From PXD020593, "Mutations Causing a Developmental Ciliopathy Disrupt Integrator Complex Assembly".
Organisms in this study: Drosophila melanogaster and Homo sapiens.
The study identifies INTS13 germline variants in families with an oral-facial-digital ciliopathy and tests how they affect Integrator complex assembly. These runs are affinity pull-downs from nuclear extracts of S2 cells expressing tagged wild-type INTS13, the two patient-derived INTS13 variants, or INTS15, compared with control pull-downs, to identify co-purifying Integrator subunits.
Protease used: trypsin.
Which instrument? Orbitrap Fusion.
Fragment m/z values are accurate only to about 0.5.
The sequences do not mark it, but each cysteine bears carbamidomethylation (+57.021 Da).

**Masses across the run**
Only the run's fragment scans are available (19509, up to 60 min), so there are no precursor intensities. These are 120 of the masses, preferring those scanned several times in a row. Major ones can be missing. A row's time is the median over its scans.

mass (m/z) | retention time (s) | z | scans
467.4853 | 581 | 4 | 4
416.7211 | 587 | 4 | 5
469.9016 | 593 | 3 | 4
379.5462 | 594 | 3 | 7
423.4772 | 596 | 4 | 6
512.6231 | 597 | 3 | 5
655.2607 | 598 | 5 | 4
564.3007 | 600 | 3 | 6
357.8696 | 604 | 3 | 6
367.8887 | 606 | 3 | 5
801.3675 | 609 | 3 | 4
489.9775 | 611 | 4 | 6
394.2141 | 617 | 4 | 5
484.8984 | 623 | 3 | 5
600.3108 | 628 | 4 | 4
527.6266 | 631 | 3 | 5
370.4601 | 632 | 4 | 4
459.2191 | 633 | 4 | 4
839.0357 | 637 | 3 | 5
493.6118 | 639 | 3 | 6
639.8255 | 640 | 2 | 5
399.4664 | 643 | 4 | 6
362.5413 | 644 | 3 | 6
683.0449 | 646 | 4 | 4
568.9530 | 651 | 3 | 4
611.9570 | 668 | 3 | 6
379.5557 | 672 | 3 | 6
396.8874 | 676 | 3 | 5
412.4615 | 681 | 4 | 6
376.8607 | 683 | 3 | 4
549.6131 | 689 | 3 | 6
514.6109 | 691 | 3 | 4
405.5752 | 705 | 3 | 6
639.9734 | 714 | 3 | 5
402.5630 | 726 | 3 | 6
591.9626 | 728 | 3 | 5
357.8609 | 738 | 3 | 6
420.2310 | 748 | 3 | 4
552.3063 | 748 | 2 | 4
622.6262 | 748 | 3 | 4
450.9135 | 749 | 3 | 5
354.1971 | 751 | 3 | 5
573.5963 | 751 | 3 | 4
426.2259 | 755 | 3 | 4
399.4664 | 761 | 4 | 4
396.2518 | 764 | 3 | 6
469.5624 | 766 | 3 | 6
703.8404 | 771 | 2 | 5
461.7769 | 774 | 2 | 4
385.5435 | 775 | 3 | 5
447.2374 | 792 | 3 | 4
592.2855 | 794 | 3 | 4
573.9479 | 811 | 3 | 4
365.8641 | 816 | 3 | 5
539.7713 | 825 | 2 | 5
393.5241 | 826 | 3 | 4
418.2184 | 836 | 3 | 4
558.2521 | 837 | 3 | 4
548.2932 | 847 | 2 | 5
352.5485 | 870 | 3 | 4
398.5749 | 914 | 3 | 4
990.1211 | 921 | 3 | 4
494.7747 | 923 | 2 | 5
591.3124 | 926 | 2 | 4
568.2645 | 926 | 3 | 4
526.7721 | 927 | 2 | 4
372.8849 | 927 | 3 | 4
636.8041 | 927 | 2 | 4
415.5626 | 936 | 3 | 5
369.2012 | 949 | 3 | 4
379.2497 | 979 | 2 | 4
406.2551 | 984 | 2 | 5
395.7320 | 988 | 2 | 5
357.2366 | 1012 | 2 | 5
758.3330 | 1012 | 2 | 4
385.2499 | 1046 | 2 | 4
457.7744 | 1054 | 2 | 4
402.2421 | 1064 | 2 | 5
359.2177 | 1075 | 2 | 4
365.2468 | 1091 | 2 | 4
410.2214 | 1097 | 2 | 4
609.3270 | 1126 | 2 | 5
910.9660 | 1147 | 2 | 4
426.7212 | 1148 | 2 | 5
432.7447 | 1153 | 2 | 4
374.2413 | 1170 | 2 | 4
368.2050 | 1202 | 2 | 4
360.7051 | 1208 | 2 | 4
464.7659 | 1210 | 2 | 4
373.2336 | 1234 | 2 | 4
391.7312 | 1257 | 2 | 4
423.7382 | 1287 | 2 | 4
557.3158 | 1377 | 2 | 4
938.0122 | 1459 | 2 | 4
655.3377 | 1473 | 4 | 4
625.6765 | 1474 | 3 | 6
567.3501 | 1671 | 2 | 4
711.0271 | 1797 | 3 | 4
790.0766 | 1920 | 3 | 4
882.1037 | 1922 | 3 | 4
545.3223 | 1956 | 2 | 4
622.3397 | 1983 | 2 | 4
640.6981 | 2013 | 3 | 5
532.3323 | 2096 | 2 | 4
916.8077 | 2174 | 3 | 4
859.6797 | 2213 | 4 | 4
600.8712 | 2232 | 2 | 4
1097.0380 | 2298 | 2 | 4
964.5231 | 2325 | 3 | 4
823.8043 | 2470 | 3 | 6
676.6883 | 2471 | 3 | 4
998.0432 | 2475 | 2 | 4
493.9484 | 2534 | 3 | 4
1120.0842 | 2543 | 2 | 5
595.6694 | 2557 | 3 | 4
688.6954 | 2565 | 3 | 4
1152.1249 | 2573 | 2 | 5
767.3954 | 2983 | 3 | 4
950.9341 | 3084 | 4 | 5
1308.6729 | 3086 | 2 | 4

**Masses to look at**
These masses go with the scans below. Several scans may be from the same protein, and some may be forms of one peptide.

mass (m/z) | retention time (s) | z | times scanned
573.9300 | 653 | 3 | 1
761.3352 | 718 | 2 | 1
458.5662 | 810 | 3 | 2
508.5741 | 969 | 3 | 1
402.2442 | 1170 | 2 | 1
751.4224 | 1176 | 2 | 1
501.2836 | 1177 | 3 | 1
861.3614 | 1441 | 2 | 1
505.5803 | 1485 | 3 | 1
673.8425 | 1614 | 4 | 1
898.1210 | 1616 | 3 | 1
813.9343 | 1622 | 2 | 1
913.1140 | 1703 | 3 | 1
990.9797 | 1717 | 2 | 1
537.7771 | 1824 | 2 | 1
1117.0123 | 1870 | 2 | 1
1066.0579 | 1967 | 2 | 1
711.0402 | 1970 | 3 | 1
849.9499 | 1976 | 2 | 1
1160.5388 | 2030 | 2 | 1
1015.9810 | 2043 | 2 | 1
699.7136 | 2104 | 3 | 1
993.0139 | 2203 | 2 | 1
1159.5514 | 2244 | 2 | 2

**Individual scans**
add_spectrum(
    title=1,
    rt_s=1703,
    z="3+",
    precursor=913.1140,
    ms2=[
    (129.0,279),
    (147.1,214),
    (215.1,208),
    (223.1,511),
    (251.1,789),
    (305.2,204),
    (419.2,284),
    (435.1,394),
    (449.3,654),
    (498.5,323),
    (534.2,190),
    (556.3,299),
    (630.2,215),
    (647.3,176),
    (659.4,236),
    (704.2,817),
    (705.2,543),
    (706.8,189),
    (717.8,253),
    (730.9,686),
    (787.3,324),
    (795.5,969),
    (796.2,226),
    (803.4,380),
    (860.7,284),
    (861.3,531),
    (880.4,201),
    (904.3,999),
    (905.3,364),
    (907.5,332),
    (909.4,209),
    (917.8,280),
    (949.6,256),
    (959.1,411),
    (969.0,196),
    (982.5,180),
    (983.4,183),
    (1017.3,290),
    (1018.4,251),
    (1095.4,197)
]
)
Assigned peaks:
147.1 y1
305.2 y3
419.2 y4
534.2 y5
647.3 y6
704.2 y7
803.4 y8
904.3 y9
1095.4 y21^2
251.1 b2
556.3 b11^2
730.9 b14^2
795.5 b15^2
861.3 b16^2
917.8 b17^2
129.0 y1-18
630.2 y6-17
880.4 b9-17
959.1 b18-18^2
223.1 a2
449.3 b9^2 or b13^3
1017.3 y10 or b19^2
905.3 y9 13C
Candidates: {"HLANLGGPHVDSFDEMLTVGLDNSAK": "confident"}

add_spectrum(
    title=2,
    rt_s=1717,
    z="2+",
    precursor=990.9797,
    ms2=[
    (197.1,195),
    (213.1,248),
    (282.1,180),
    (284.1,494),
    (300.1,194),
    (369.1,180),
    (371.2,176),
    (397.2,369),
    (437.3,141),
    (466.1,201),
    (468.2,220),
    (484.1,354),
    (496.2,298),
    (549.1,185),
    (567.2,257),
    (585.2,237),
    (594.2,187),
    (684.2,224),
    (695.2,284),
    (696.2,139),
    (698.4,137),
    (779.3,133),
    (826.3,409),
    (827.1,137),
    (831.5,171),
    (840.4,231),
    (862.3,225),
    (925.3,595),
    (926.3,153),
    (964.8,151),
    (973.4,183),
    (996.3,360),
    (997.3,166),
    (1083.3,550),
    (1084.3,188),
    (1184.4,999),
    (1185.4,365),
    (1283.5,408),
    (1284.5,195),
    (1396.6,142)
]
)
Assigned peaks:
466.1 y3
594.2 y4
695.2 y5
826.3 y6
925.3 y7
996.3 y8
1083.3 y9
1184.4 y10
1283.5 y11
1396.6 y12
840.4 y15^2
585.2 b6
698.4 b7
831.5 y15-18^2
197.1 b2-18
284.1 b3-18
496.2 b5-18
567.2 b6-18
779.3 b8-18
696.2 y5 13C
827.1 y6 13C
926.3 y7 13C
997.3 y8 13C
1084.3 y9 13C
1185.4 y10 13C
1284.5 y11 13C
Candidates: {"LTSPDALVTSAVMTQCMR": "confident"}

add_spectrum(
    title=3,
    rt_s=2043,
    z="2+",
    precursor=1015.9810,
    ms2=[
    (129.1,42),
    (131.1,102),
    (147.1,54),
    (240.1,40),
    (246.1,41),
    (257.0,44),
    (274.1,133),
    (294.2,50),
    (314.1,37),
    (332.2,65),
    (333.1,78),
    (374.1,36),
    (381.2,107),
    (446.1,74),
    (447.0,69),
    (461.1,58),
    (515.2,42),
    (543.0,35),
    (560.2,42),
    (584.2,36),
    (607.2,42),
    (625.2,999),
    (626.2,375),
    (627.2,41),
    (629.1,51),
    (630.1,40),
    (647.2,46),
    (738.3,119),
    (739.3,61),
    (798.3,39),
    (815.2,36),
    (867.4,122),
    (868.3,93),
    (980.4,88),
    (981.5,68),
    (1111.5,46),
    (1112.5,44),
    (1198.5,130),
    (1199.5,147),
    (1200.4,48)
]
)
Assigned peaks:
147.1 y1
294.2 y2
381.2 y3
625.2 y5
738.3 y6
867.4 y7
980.4 y8
1111.5 y9
1198.5 y10
274.1 b2
446.1 b4
560.2 b5
647.2 b6
129.1 y1-18
607.2 y5-18
257.0 b2-17
543.0 b5-17
629.1 b6-18
815.2 b8-18
246.1 a2
626.2 y5 13C
739.3 y6 13C
981.5 y8 13C
Candidates: {"LCGDNSSVSMIEIPFSFK": "confident"}

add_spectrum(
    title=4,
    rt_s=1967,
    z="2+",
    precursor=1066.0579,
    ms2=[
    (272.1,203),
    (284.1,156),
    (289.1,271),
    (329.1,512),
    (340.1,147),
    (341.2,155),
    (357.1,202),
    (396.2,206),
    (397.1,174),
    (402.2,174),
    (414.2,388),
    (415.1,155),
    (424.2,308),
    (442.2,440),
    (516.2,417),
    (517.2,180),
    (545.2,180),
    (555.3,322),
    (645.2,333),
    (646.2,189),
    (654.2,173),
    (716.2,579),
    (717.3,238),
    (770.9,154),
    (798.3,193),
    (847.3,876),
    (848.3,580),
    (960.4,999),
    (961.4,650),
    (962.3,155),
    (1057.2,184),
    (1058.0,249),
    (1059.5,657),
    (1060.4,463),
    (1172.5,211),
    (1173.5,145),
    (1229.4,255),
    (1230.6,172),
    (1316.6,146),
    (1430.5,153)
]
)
Assigned peaks:
289.1 y2
402.2 y3
516.2 y4
645.2 y5
716.2 y6
847.3 y7
960.4 y8
1059.5 y9
1172.5 y10
1229.4 y11
1316.6 y12
1430.5 y13
272.1 b3
329.1 b4
442.2 b5
770.9 y14-18^2
424.2 b5-18
555.3 b6-18
798.3 b8-17
414.2 a5
545.2 a6
1057.2 prec-18^2
517.2 y4 13C
717.3 y6 13C
848.3 y7 13C
961.4 y8 13C
1060.4 y9 13C
1173.5 y10 13C
1230.6 y11 13C
Candidates: {"TGLGLMQNSGLVIMAENINR": "confident"}

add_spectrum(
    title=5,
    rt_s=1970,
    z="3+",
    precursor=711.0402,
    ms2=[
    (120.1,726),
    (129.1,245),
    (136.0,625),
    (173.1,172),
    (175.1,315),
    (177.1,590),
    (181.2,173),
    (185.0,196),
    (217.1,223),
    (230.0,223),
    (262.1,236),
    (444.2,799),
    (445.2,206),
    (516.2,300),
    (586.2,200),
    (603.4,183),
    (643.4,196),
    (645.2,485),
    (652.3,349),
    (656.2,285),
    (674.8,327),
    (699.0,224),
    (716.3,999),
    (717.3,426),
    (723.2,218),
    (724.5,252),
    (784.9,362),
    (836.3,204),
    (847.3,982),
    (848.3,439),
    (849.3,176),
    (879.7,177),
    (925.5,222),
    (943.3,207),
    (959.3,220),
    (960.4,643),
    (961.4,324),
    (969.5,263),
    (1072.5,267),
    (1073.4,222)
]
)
The same neutral mass as scan 4, at another charge and at about the same time. The peaks in common include that scan's y4, y5, y6, y7 and y8.
Assigned peaks:
175.1 y1
516.2 y4
645.2 y5
716.3 y6
847.3 y7
960.4 y8
959.3 b10
1072.5 b11
586.2 b12^2
943.3 y8-17
836.3 y15-18^2
717.3 y6 13C
848.3 y7 13C
961.4 y8 13C
1073.4 b11 13C
Candidates: {"TGLGLMQNSGLVIMAENINR": "probable"}

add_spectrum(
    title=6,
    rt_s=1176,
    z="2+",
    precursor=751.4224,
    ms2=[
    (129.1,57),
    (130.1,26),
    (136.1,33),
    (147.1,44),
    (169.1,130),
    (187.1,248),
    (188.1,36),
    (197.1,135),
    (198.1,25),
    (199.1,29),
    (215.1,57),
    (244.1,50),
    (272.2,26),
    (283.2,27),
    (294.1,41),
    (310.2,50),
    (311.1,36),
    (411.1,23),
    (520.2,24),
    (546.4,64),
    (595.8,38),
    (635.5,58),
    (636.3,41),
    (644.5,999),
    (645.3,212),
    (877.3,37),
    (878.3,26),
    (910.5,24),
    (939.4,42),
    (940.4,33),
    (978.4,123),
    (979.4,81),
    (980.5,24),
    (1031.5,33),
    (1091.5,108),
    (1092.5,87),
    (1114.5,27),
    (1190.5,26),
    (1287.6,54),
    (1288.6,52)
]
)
Assigned peaks:
147.1 y1
520.2 y4
877.3 y7
978.4 y8
1091.5 y9
546.4 y9^2
1287.6 y11
644.5 y11^2
215.1 b2
411.1 b4
129.1 y1-18
197.1 b2-18
187.1 a2
878.3 y7 13C
979.4 y8 13C
1092.5 y9 13C
1288.6 y11 13C
Candidates: {"TIPVLTNSRPEFK": "confident"}

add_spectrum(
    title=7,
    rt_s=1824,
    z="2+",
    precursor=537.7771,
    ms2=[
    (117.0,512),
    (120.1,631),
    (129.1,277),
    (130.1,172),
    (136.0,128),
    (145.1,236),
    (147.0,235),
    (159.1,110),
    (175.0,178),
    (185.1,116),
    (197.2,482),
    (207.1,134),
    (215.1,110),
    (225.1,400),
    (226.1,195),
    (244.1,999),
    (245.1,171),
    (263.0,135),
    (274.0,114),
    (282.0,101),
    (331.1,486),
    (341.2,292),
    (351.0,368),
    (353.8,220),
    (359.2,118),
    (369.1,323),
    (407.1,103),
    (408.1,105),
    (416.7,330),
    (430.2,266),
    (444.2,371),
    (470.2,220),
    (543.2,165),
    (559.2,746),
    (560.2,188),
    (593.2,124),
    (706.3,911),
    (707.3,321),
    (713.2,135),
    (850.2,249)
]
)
Assigned peaks:
147.0 y1
244.1 y2
331.1 y3
444.2 y4
559.2 y5
706.3 y6
353.8 y6^2
850.2 y8
225.1 b2
282.0 b3
369.1 b4
207.1 b2-18
351.0 b4-18
197.2 a2
341.2 a4
120.1 imm F
560.2 y5 13C
707.3 y6 13C
Candidates: {"(-17.03)-QLGSFDLSPK": "confident"}

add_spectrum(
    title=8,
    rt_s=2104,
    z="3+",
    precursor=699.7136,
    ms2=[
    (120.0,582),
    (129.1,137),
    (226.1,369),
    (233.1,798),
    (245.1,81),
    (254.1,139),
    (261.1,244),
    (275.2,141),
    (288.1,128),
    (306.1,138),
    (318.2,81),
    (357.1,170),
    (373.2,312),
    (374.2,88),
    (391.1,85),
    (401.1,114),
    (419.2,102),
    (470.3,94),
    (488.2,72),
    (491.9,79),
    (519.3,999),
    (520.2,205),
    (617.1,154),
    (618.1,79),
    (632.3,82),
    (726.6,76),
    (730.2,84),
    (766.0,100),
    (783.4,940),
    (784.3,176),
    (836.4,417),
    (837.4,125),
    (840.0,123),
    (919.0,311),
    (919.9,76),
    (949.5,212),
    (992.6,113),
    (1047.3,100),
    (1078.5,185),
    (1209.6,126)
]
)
Assigned peaks:
275.2 y2
519.3 y4
632.3 y5
836.4 y7
949.5 y8
1078.5 y9
1209.6 y10
783.4 y13^2
840.0 y14^2
919.0 y16^2
992.6 y17^2
261.1 b2
318.2 b3
419.2 b4
129.1 y1-18
401.1 b4-18
233.1 a2
391.1 a4
120.0 imm F
520.2 y4 13C
837.4 y7 13C
Candidates: {"IFGTLPQMMEIGFIPFKK": "confident"}

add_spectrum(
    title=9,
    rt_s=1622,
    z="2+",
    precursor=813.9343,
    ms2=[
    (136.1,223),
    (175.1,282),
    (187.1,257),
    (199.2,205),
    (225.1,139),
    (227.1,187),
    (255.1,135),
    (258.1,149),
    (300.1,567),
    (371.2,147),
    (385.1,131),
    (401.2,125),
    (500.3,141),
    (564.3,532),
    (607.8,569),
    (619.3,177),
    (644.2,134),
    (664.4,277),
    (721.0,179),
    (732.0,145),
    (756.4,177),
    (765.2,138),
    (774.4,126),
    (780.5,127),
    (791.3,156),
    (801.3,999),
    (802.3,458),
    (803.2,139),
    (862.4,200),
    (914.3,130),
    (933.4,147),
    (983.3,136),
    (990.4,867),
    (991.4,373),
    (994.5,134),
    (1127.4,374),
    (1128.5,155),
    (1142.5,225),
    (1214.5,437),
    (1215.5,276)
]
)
Assigned peaks:
175.1 y1
644.2 y5
791.3 y6
862.4 y7
933.4 y8
990.4 y9
1127.4 y10
564.3 y10^2
1214.5 y11
607.8 y11^2
664.4 y12^2
721.0 y13^2
756.4 y14^2
187.1 b2
300.1 b3
500.3 b5
765.2 b8
983.3 b10
774.4 y6-17
619.3 b6-18
385.1 a4
991.4 y9 13C
1128.5 y10 13C
1215.5 y11 13C
Candidates: {"DALISHGAAFLLQDR": "confident"}

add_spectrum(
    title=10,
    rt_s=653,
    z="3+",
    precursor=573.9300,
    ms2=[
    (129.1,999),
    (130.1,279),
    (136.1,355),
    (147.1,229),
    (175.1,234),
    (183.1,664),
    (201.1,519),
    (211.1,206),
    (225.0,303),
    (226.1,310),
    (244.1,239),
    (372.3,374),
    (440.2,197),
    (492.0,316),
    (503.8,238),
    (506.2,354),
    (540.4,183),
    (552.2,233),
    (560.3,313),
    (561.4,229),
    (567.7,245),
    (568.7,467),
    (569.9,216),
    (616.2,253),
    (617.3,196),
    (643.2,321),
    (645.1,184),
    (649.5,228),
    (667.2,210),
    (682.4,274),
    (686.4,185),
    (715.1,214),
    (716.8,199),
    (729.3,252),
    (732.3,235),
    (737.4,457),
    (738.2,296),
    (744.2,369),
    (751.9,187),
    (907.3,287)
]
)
Assigned peaks:
147.1 y1
506.2 y4
643.2 y5
744.2 y6
907.3 y7
503.8 y8^2
682.4 y11^2
129.1 y1-18
616.2 y10-18^2
211.1 b2-18
201.1 a2
136.1 imm Y
Candidates: {"EVQNENVYTHAQCK": "confident"}

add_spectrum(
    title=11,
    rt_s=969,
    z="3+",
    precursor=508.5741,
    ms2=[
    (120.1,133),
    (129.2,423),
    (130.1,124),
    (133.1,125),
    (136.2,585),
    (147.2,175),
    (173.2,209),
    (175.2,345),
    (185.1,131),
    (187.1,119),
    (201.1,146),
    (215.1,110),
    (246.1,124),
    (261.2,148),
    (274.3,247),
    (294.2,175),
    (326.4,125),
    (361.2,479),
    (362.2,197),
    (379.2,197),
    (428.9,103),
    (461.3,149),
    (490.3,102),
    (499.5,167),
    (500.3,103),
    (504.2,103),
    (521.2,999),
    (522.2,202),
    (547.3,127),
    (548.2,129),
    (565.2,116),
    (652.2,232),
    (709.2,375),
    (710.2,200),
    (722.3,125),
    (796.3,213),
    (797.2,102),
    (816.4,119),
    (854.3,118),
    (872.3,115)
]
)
Assigned peaks:
175.2 y1
361.2 y3
521.2 y4
261.2 y4^2
652.2 y5
709.2 y6
796.3 y7
379.2 b3
565.2 b5
872.3 b8
504.2 y4-17
547.3 b5-18
548.2 b5-17
274.3 y2 or b5-18^2
136.2 imm Y
522.2 y4 13C
710.2 y6 13C
797.2 y7 13C
Candidates: {"QLHVSYSGMCSVR": "confident"}

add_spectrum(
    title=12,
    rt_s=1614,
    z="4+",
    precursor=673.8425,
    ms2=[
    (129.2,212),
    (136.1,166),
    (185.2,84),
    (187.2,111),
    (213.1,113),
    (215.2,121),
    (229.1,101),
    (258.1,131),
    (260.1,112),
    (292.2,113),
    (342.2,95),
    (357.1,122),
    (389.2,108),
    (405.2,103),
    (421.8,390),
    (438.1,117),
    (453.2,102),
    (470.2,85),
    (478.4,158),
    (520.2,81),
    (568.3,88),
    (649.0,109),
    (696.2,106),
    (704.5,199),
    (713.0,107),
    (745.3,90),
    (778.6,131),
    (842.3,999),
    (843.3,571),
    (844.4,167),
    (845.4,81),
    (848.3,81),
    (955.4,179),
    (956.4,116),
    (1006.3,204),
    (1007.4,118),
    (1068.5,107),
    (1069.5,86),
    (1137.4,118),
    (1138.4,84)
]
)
Assigned peaks:
438.1 y3
745.3 y6
842.3 y7
421.8 y7^2
955.4 y8
478.4 y8^2
1068.5 y9
649.0 y11^2
713.0 y12^2
778.6 y13^2
292.2 b2
520.2 b4
848.3 b7
1006.3 b9
1137.4 b10
258.1 y2-17
843.3 y7 13C
956.4 y8 13C
1007.4 b9 13C
1069.5 y9 13C
1138.4 b10 13C
Candidates: {"YKVENVDSAMMQEVLLPGHLYQK": "confident"}

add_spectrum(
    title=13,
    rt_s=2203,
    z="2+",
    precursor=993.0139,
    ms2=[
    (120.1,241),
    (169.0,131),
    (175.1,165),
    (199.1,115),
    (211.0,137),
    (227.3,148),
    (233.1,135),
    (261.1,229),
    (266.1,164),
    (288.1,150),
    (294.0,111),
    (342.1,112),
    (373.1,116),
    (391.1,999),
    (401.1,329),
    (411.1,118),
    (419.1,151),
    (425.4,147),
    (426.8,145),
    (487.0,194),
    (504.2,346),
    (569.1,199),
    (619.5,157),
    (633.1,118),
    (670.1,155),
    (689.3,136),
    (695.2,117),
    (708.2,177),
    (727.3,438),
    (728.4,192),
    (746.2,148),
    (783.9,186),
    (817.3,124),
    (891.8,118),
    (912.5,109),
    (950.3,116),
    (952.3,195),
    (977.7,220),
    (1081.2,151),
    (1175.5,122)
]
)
Compared with scan 8, this peptide measures about 112.11 Da lighter. Recurring here: that scan's b2 and b4. Shifted by that mass, divided by the ion's charge: scan 8's y13^2 to 727.3 (y12^2 here), y14^2 to 783.9 (y13^2 here).
Assigned peaks:
294.0 y2
391.1 y3
504.2 y4
708.2 y6
950.3 y8
727.3 y12^2
783.9 y13^2
261.1 b2
419.1 b4
373.1 y3-18
401.1 b4-18
233.1 a2
120.1 imm F
Candidates: {"IFGTLPQM(+15.99)MEIGFIPFK": "likely", "IFGTLPQMM(+15.99)EIGFIPFK": "unlikely"}
The fragments leave the site open.

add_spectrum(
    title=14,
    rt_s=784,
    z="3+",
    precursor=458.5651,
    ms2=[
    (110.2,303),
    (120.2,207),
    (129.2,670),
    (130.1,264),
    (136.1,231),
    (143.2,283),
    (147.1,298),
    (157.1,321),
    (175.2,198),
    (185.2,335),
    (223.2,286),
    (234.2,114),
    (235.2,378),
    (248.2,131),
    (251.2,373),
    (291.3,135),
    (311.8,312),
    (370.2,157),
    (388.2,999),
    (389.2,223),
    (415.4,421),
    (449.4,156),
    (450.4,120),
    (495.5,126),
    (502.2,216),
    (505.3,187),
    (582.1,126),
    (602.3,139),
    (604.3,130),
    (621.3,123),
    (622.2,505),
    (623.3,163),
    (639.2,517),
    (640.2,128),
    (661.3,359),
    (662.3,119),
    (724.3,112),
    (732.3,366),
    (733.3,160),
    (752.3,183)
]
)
Assigned peaks:
147.1 y1
234.2 y2
291.3 y3
388.2 y4
622.2 y6
311.8 y6^2
251.2 b2
582.1 b5
639.2 b6
752.3 b7
129.2 y1-18
370.2 y4-18
621.3 b6-18
223.2 a2
110.2 imm H
389.2 y4 13C
623.3 y6 13C
640.2 b6 13C
Candidates: {"HLDTDGLPHPGSK": "confident"}

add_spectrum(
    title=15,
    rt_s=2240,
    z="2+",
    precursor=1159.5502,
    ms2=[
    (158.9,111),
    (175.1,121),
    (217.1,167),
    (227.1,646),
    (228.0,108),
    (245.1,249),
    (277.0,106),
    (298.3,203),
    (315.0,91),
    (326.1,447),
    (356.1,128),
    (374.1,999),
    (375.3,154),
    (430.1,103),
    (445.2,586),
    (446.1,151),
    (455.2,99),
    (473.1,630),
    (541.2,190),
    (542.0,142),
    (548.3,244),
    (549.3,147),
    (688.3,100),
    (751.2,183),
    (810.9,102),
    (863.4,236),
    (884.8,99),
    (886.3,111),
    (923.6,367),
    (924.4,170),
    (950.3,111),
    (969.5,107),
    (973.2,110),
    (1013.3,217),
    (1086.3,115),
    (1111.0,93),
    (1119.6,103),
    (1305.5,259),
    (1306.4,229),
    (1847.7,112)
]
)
Assigned peaks:
175.1 y1
548.3 y4
863.4 y7
1305.5 y11
923.6 y15^2
973.2 y16^2
1086.3 y18^2
245.1 b2
374.1 b3
473.1 b4
1013.3 b8
227.1 b2-18
356.1 b3-18
455.2 b4-18
217.1 a2
445.2 a4
158.9 imm W
375.3 b3 13C
1306.4 y11 13C
Candidates: {"FPEVPEWQPDDDVTDFILR": "confident"}

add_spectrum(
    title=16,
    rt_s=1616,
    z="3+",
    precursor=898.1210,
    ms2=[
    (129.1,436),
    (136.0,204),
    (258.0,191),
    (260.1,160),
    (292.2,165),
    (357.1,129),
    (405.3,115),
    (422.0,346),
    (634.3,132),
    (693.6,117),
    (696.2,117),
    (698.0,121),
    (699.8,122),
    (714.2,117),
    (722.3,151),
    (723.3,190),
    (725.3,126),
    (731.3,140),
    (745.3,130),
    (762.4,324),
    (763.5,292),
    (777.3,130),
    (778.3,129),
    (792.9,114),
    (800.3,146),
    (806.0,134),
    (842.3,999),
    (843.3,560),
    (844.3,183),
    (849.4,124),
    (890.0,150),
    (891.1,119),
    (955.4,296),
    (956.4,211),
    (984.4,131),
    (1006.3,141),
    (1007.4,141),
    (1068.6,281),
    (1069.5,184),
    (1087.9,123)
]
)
Same neutral mass as scan 12, in a different charge state and at about the same time. Recurring here: that scan's b2, b9, y6, y7, y7^2, y8 and y9.
Assigned peaks:
745.3 y6
842.3 y7
422.0 y7^2
955.4 y8
1068.6 y9
725.3 y19^3
292.2 b2
634.3 b5
1006.3 b9
129.1 y1-18
258.0 y2-17
136.0 imm Y
843.3 y7 13C
956.4 y8 13C
1069.5 y9 13C
Candidates: {"YKVENVDSAMMQEVLLPGHLYQK": "probable"}

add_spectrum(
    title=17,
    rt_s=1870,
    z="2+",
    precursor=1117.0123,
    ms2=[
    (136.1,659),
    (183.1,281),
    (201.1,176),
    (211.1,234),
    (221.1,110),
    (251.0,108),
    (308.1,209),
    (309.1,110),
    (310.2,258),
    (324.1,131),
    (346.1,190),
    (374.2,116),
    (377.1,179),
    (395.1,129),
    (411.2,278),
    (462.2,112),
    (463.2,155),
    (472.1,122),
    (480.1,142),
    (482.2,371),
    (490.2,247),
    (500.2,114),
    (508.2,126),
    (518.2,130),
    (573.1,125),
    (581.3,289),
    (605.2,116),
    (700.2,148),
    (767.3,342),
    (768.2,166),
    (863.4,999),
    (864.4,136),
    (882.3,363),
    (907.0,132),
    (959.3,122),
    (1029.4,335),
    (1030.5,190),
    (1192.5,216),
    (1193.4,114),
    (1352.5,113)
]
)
Assigned peaks:
310.2 y2
411.2 y3
482.2 y4
581.3 y5
767.3 y7
882.3 y8
1029.4 y9
1192.5 y10
1352.5 y11
907.0 y15^2
201.1 b2
508.2 b5
605.2 b6
183.1 b2-18
346.1 b3-18
490.2 b5-18
700.2 b7-18
480.1 a5
863.4 b8-18 or y14^2
136.1 imm Y
768.2 y7 13C
1030.5 y9 13C
1193.4 y10 13C
Candidates: {"LSYGSPLYCYFDGEVATYK": "confident"}

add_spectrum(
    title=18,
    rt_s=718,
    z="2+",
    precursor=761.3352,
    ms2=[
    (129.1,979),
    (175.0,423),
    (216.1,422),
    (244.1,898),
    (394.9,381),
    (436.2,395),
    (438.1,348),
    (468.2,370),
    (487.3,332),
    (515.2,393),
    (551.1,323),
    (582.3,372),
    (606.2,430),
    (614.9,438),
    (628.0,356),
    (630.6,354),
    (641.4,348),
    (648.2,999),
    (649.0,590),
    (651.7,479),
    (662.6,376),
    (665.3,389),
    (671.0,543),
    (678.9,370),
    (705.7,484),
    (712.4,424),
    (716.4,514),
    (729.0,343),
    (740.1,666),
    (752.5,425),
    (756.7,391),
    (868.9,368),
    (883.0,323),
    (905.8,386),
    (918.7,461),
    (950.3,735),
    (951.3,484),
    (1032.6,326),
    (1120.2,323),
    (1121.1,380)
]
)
Assigned peaks:
175.0 y1
436.2 y3
551.1 y4
648.2 y5
950.3 y8
244.1 b2
216.1 a2
752.5 prec-18^2
951.3 y8 13C
Candidates: {"NETGGLSSQPDTCR": "probable"}

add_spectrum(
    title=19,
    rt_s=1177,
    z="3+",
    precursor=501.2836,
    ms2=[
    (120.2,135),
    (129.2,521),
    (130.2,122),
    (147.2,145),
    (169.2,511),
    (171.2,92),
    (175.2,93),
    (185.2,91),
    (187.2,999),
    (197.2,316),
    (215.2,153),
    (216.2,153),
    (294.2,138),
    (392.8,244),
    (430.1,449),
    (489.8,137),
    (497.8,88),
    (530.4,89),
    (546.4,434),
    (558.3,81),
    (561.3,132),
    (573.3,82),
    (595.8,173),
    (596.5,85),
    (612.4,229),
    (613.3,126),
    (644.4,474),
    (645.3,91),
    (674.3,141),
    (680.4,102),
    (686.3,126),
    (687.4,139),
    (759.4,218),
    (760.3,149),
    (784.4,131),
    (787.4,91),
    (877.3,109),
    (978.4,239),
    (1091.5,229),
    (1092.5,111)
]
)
Same neutral mass as scan 6, in a different charge state and at about the same time. Shared peaks include scan 6's b2, y1, y7, y8, y9, y9^2 and y11^2.
Assigned peaks:
147.2 y1
294.2 y2
877.3 y7
978.4 y8
489.8 y8^2
1091.5 y9
546.4 y9^2
644.4 y11^2
430.1 y11^3
215.2 b2
129.2 y1-18
197.2 b2-18
187.2 a2
595.8 y10^2 or b11-18^2
120.2 imm F
1092.5 y9 13C
Candidates: {"TIPVLTNSRPEFK": "confident"}

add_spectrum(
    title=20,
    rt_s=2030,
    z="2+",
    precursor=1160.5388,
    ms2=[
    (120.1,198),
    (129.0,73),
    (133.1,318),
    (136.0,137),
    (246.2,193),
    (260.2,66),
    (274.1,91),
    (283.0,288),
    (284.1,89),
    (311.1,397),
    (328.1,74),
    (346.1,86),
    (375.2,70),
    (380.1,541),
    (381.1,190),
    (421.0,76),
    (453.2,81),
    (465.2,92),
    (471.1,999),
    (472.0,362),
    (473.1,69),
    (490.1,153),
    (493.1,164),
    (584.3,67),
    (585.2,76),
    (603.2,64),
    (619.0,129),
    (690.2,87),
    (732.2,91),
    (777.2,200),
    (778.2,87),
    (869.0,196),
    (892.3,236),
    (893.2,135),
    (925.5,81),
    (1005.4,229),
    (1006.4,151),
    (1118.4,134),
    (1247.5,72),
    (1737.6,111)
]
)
Assigned peaks:
260.2 y2
375.2 y3
490.1 y4
603.2 y5
690.2 y6
777.2 y7
1005.4 y9
1118.4 y10
1247.5 y11
869.0 y15^2
925.5 y16^2
311.1 b2
471.1 b3
584.3 b4
129.0 y1-18
585.2 y5-18
453.2 b3-18
283.0 a2
892.3 y8 or b7-18
136.0 imm Y
472.0 b3 13C
1006.4 y9 13C
Candidates: {"FYCLPDNYEIIDSSLDDIK": "confident"}

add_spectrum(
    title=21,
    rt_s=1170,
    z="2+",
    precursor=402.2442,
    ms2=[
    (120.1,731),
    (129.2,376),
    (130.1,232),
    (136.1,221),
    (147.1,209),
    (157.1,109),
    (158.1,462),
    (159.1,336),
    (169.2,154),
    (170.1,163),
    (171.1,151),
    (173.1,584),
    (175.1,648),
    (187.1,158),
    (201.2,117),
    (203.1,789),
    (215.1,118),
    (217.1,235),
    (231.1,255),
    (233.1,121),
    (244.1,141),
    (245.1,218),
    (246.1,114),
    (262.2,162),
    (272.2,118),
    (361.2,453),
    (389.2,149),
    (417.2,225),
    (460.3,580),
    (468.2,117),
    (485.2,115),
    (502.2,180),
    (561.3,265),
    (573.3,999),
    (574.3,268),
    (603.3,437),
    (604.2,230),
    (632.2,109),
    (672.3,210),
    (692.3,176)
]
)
Assigned peaks:
175.1 y1
389.2 y3
502.2 y4
573.3 y5
672.3 y6
231.1 b2
157.1 y1-18
485.2 y4-17
203.1 a2
574.3 y5 13C
Candidates: {"MVAITLR": "confident"}

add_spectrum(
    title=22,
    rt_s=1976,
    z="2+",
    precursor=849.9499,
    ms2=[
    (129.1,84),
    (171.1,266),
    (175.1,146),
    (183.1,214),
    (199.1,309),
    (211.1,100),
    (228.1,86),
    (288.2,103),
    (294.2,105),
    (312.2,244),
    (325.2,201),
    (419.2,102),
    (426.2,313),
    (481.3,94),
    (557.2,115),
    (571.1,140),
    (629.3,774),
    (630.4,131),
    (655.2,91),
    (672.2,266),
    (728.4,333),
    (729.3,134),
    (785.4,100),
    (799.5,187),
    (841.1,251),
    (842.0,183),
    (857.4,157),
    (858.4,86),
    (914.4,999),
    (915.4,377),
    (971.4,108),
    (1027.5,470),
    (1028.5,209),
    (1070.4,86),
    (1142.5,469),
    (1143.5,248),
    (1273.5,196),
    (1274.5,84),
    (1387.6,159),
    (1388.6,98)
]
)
Assigned peaks:
175.1 y1
288.2 y2
419.2 y3
629.3 y5
728.4 y6
857.4 y7
914.4 y8
1027.5 y9
1142.5 y10
1273.5 y11
1387.6 y12
799.5 y14^2
199.1 b2
312.2 b3
426.2 b4
557.2 b5
672.2 b6
785.4 b7
971.4 b9
1070.4 b10
294.2 b3-18
655.2 b6-17
171.1 a2
841.1 prec-18^2
630.4 y5 13C
729.3 y6 13C
858.4 y7 13C
915.4 y8 13C
1028.5 y9 13C
1143.5 y10 13C
1274.5 y11 13C
1388.6 y12 13C
Candidates: {"TPINMDLGEVPIMLR": "confident"}

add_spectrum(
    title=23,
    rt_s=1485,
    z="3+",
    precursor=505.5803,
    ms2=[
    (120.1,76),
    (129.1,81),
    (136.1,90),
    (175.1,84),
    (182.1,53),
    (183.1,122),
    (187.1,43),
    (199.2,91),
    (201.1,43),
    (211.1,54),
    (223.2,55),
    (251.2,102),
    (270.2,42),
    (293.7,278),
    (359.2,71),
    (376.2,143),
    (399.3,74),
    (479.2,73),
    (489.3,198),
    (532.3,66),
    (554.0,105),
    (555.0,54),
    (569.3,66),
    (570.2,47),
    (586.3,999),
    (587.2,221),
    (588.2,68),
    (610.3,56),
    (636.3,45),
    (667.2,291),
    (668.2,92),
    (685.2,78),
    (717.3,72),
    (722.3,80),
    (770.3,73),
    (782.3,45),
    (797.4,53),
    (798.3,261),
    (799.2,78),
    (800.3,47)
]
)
Assigned peaks:
175.1 y1
376.2 y3
489.3 y4
586.3 y5
293.7 y5^2
717.3 y6
251.2 b2
479.2 b4
610.3 b5
667.2 b6
798.3 b7
569.3 y5-17
223.2 a2
587.2 y5 13C
668.2 b6 13C
799.2 b7 13C
Candidates: {"HLIDMGMMPLSNR": "confident"}

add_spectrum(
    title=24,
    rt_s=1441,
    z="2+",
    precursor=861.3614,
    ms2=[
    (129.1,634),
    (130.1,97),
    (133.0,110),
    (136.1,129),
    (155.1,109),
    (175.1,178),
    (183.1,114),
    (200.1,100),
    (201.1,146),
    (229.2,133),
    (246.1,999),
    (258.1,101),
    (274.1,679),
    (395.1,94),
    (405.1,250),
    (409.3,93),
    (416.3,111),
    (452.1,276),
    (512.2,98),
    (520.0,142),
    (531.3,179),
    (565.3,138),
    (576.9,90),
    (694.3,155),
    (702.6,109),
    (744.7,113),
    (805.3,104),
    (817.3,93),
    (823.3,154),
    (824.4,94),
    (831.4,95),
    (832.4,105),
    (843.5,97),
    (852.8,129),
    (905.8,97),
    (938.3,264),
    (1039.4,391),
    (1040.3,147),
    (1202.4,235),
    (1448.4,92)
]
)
Assigned peaks:
175.1 y1
452.1 y3
565.3 y4
694.3 y5
823.3 y6
938.3 y7
1039.4 y8
1202.4 y9
1448.4 y11
274.1 b2
405.1 b3
520.0 b4
805.3 y6-18
133.0 a1
246.1 a2
136.1 imm Y
824.4 y6 13C
1040.3 y8 13C
Candidates: {"CLMDYTDEEIYNR": "confident"}

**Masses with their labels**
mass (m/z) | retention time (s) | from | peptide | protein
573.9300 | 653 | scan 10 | EVQNENVYTHAQCK | Polr1B
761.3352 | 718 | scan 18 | NETGGLSSQPDTCR | Polr1B
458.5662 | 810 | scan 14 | HLDTDGLPHPGSK | Polr1B
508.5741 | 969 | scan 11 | QLHVSYSGMCSVR | Polr1B
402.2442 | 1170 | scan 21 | MVAITLR | Polr1B
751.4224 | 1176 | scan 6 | TIPVLTNSRPEFK | Polr1B
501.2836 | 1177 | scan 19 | TIPVLTNSRPEFK | Polr1B
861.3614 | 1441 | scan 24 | CLMDYTDEEIYNR | Polr1B
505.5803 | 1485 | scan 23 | HLIDMGMMPLSNR | Polr1B
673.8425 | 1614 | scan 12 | YKVENVDSAMMQEVLLPGHLYQK | Polr1B
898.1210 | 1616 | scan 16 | YKVENVDSAMMQEVLLPGHLYQK | Polr1B
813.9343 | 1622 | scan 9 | DALISHGAAFLLQDR | Polr1B
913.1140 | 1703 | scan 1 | HLANLGGPHVDSFDEMLTVGLDNSAK | Polr1B
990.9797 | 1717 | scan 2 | LTSPDALVTSAVMTQCMR | Polr1B
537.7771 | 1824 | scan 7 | (-17.03)-QLGSFDLSPK | Polr1B
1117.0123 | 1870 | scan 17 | LSYGSPLYCYFDGEVATYK | Polr1B
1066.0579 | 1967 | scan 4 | TGLGLMQNSGLVIMAENINR | Polr1B
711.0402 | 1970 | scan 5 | TGLGLMQNSGLVIMAENINR | Polr1B
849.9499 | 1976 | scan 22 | TPINMDLGEVPIMLR | Polr1B
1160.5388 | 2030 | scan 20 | FYCLPDNYEIIDSSLDDIK | Usp39
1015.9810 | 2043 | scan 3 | LCGDNSSVSMIEIPFSFK | Polr1B
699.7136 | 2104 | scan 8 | IFGTLPQMMEIGFIPFKK | Polr1B
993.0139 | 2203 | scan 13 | IFGTLPQM(+15.99)MEIGFIPFK (site uncertain) | Polr1B
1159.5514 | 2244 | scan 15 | FPEVPEWQPDDDVTDFILR | Polr1B

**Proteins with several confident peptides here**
- Scans 1, 2, 3, 4, 5, 6, 7, 8, 9, 10, 11, 12, 13, 14, 15, 16, 17, 18, 19, 21, 22, 23 and 24: 20 peptides of DNA-directed RNA polymerase I subunit RPA2 (Polr1B, P20028, Drosophila melanogaster). These scans cover residues 10-22, 31-56, 104-116, 127-141, 254-266, 287-300, 311-329, 361-383, 404-421, 443-462, 535-547, 584-601, 798-829, 846-855, 857-863, 1034-1048 and 1078-1109 of its 1129 residues.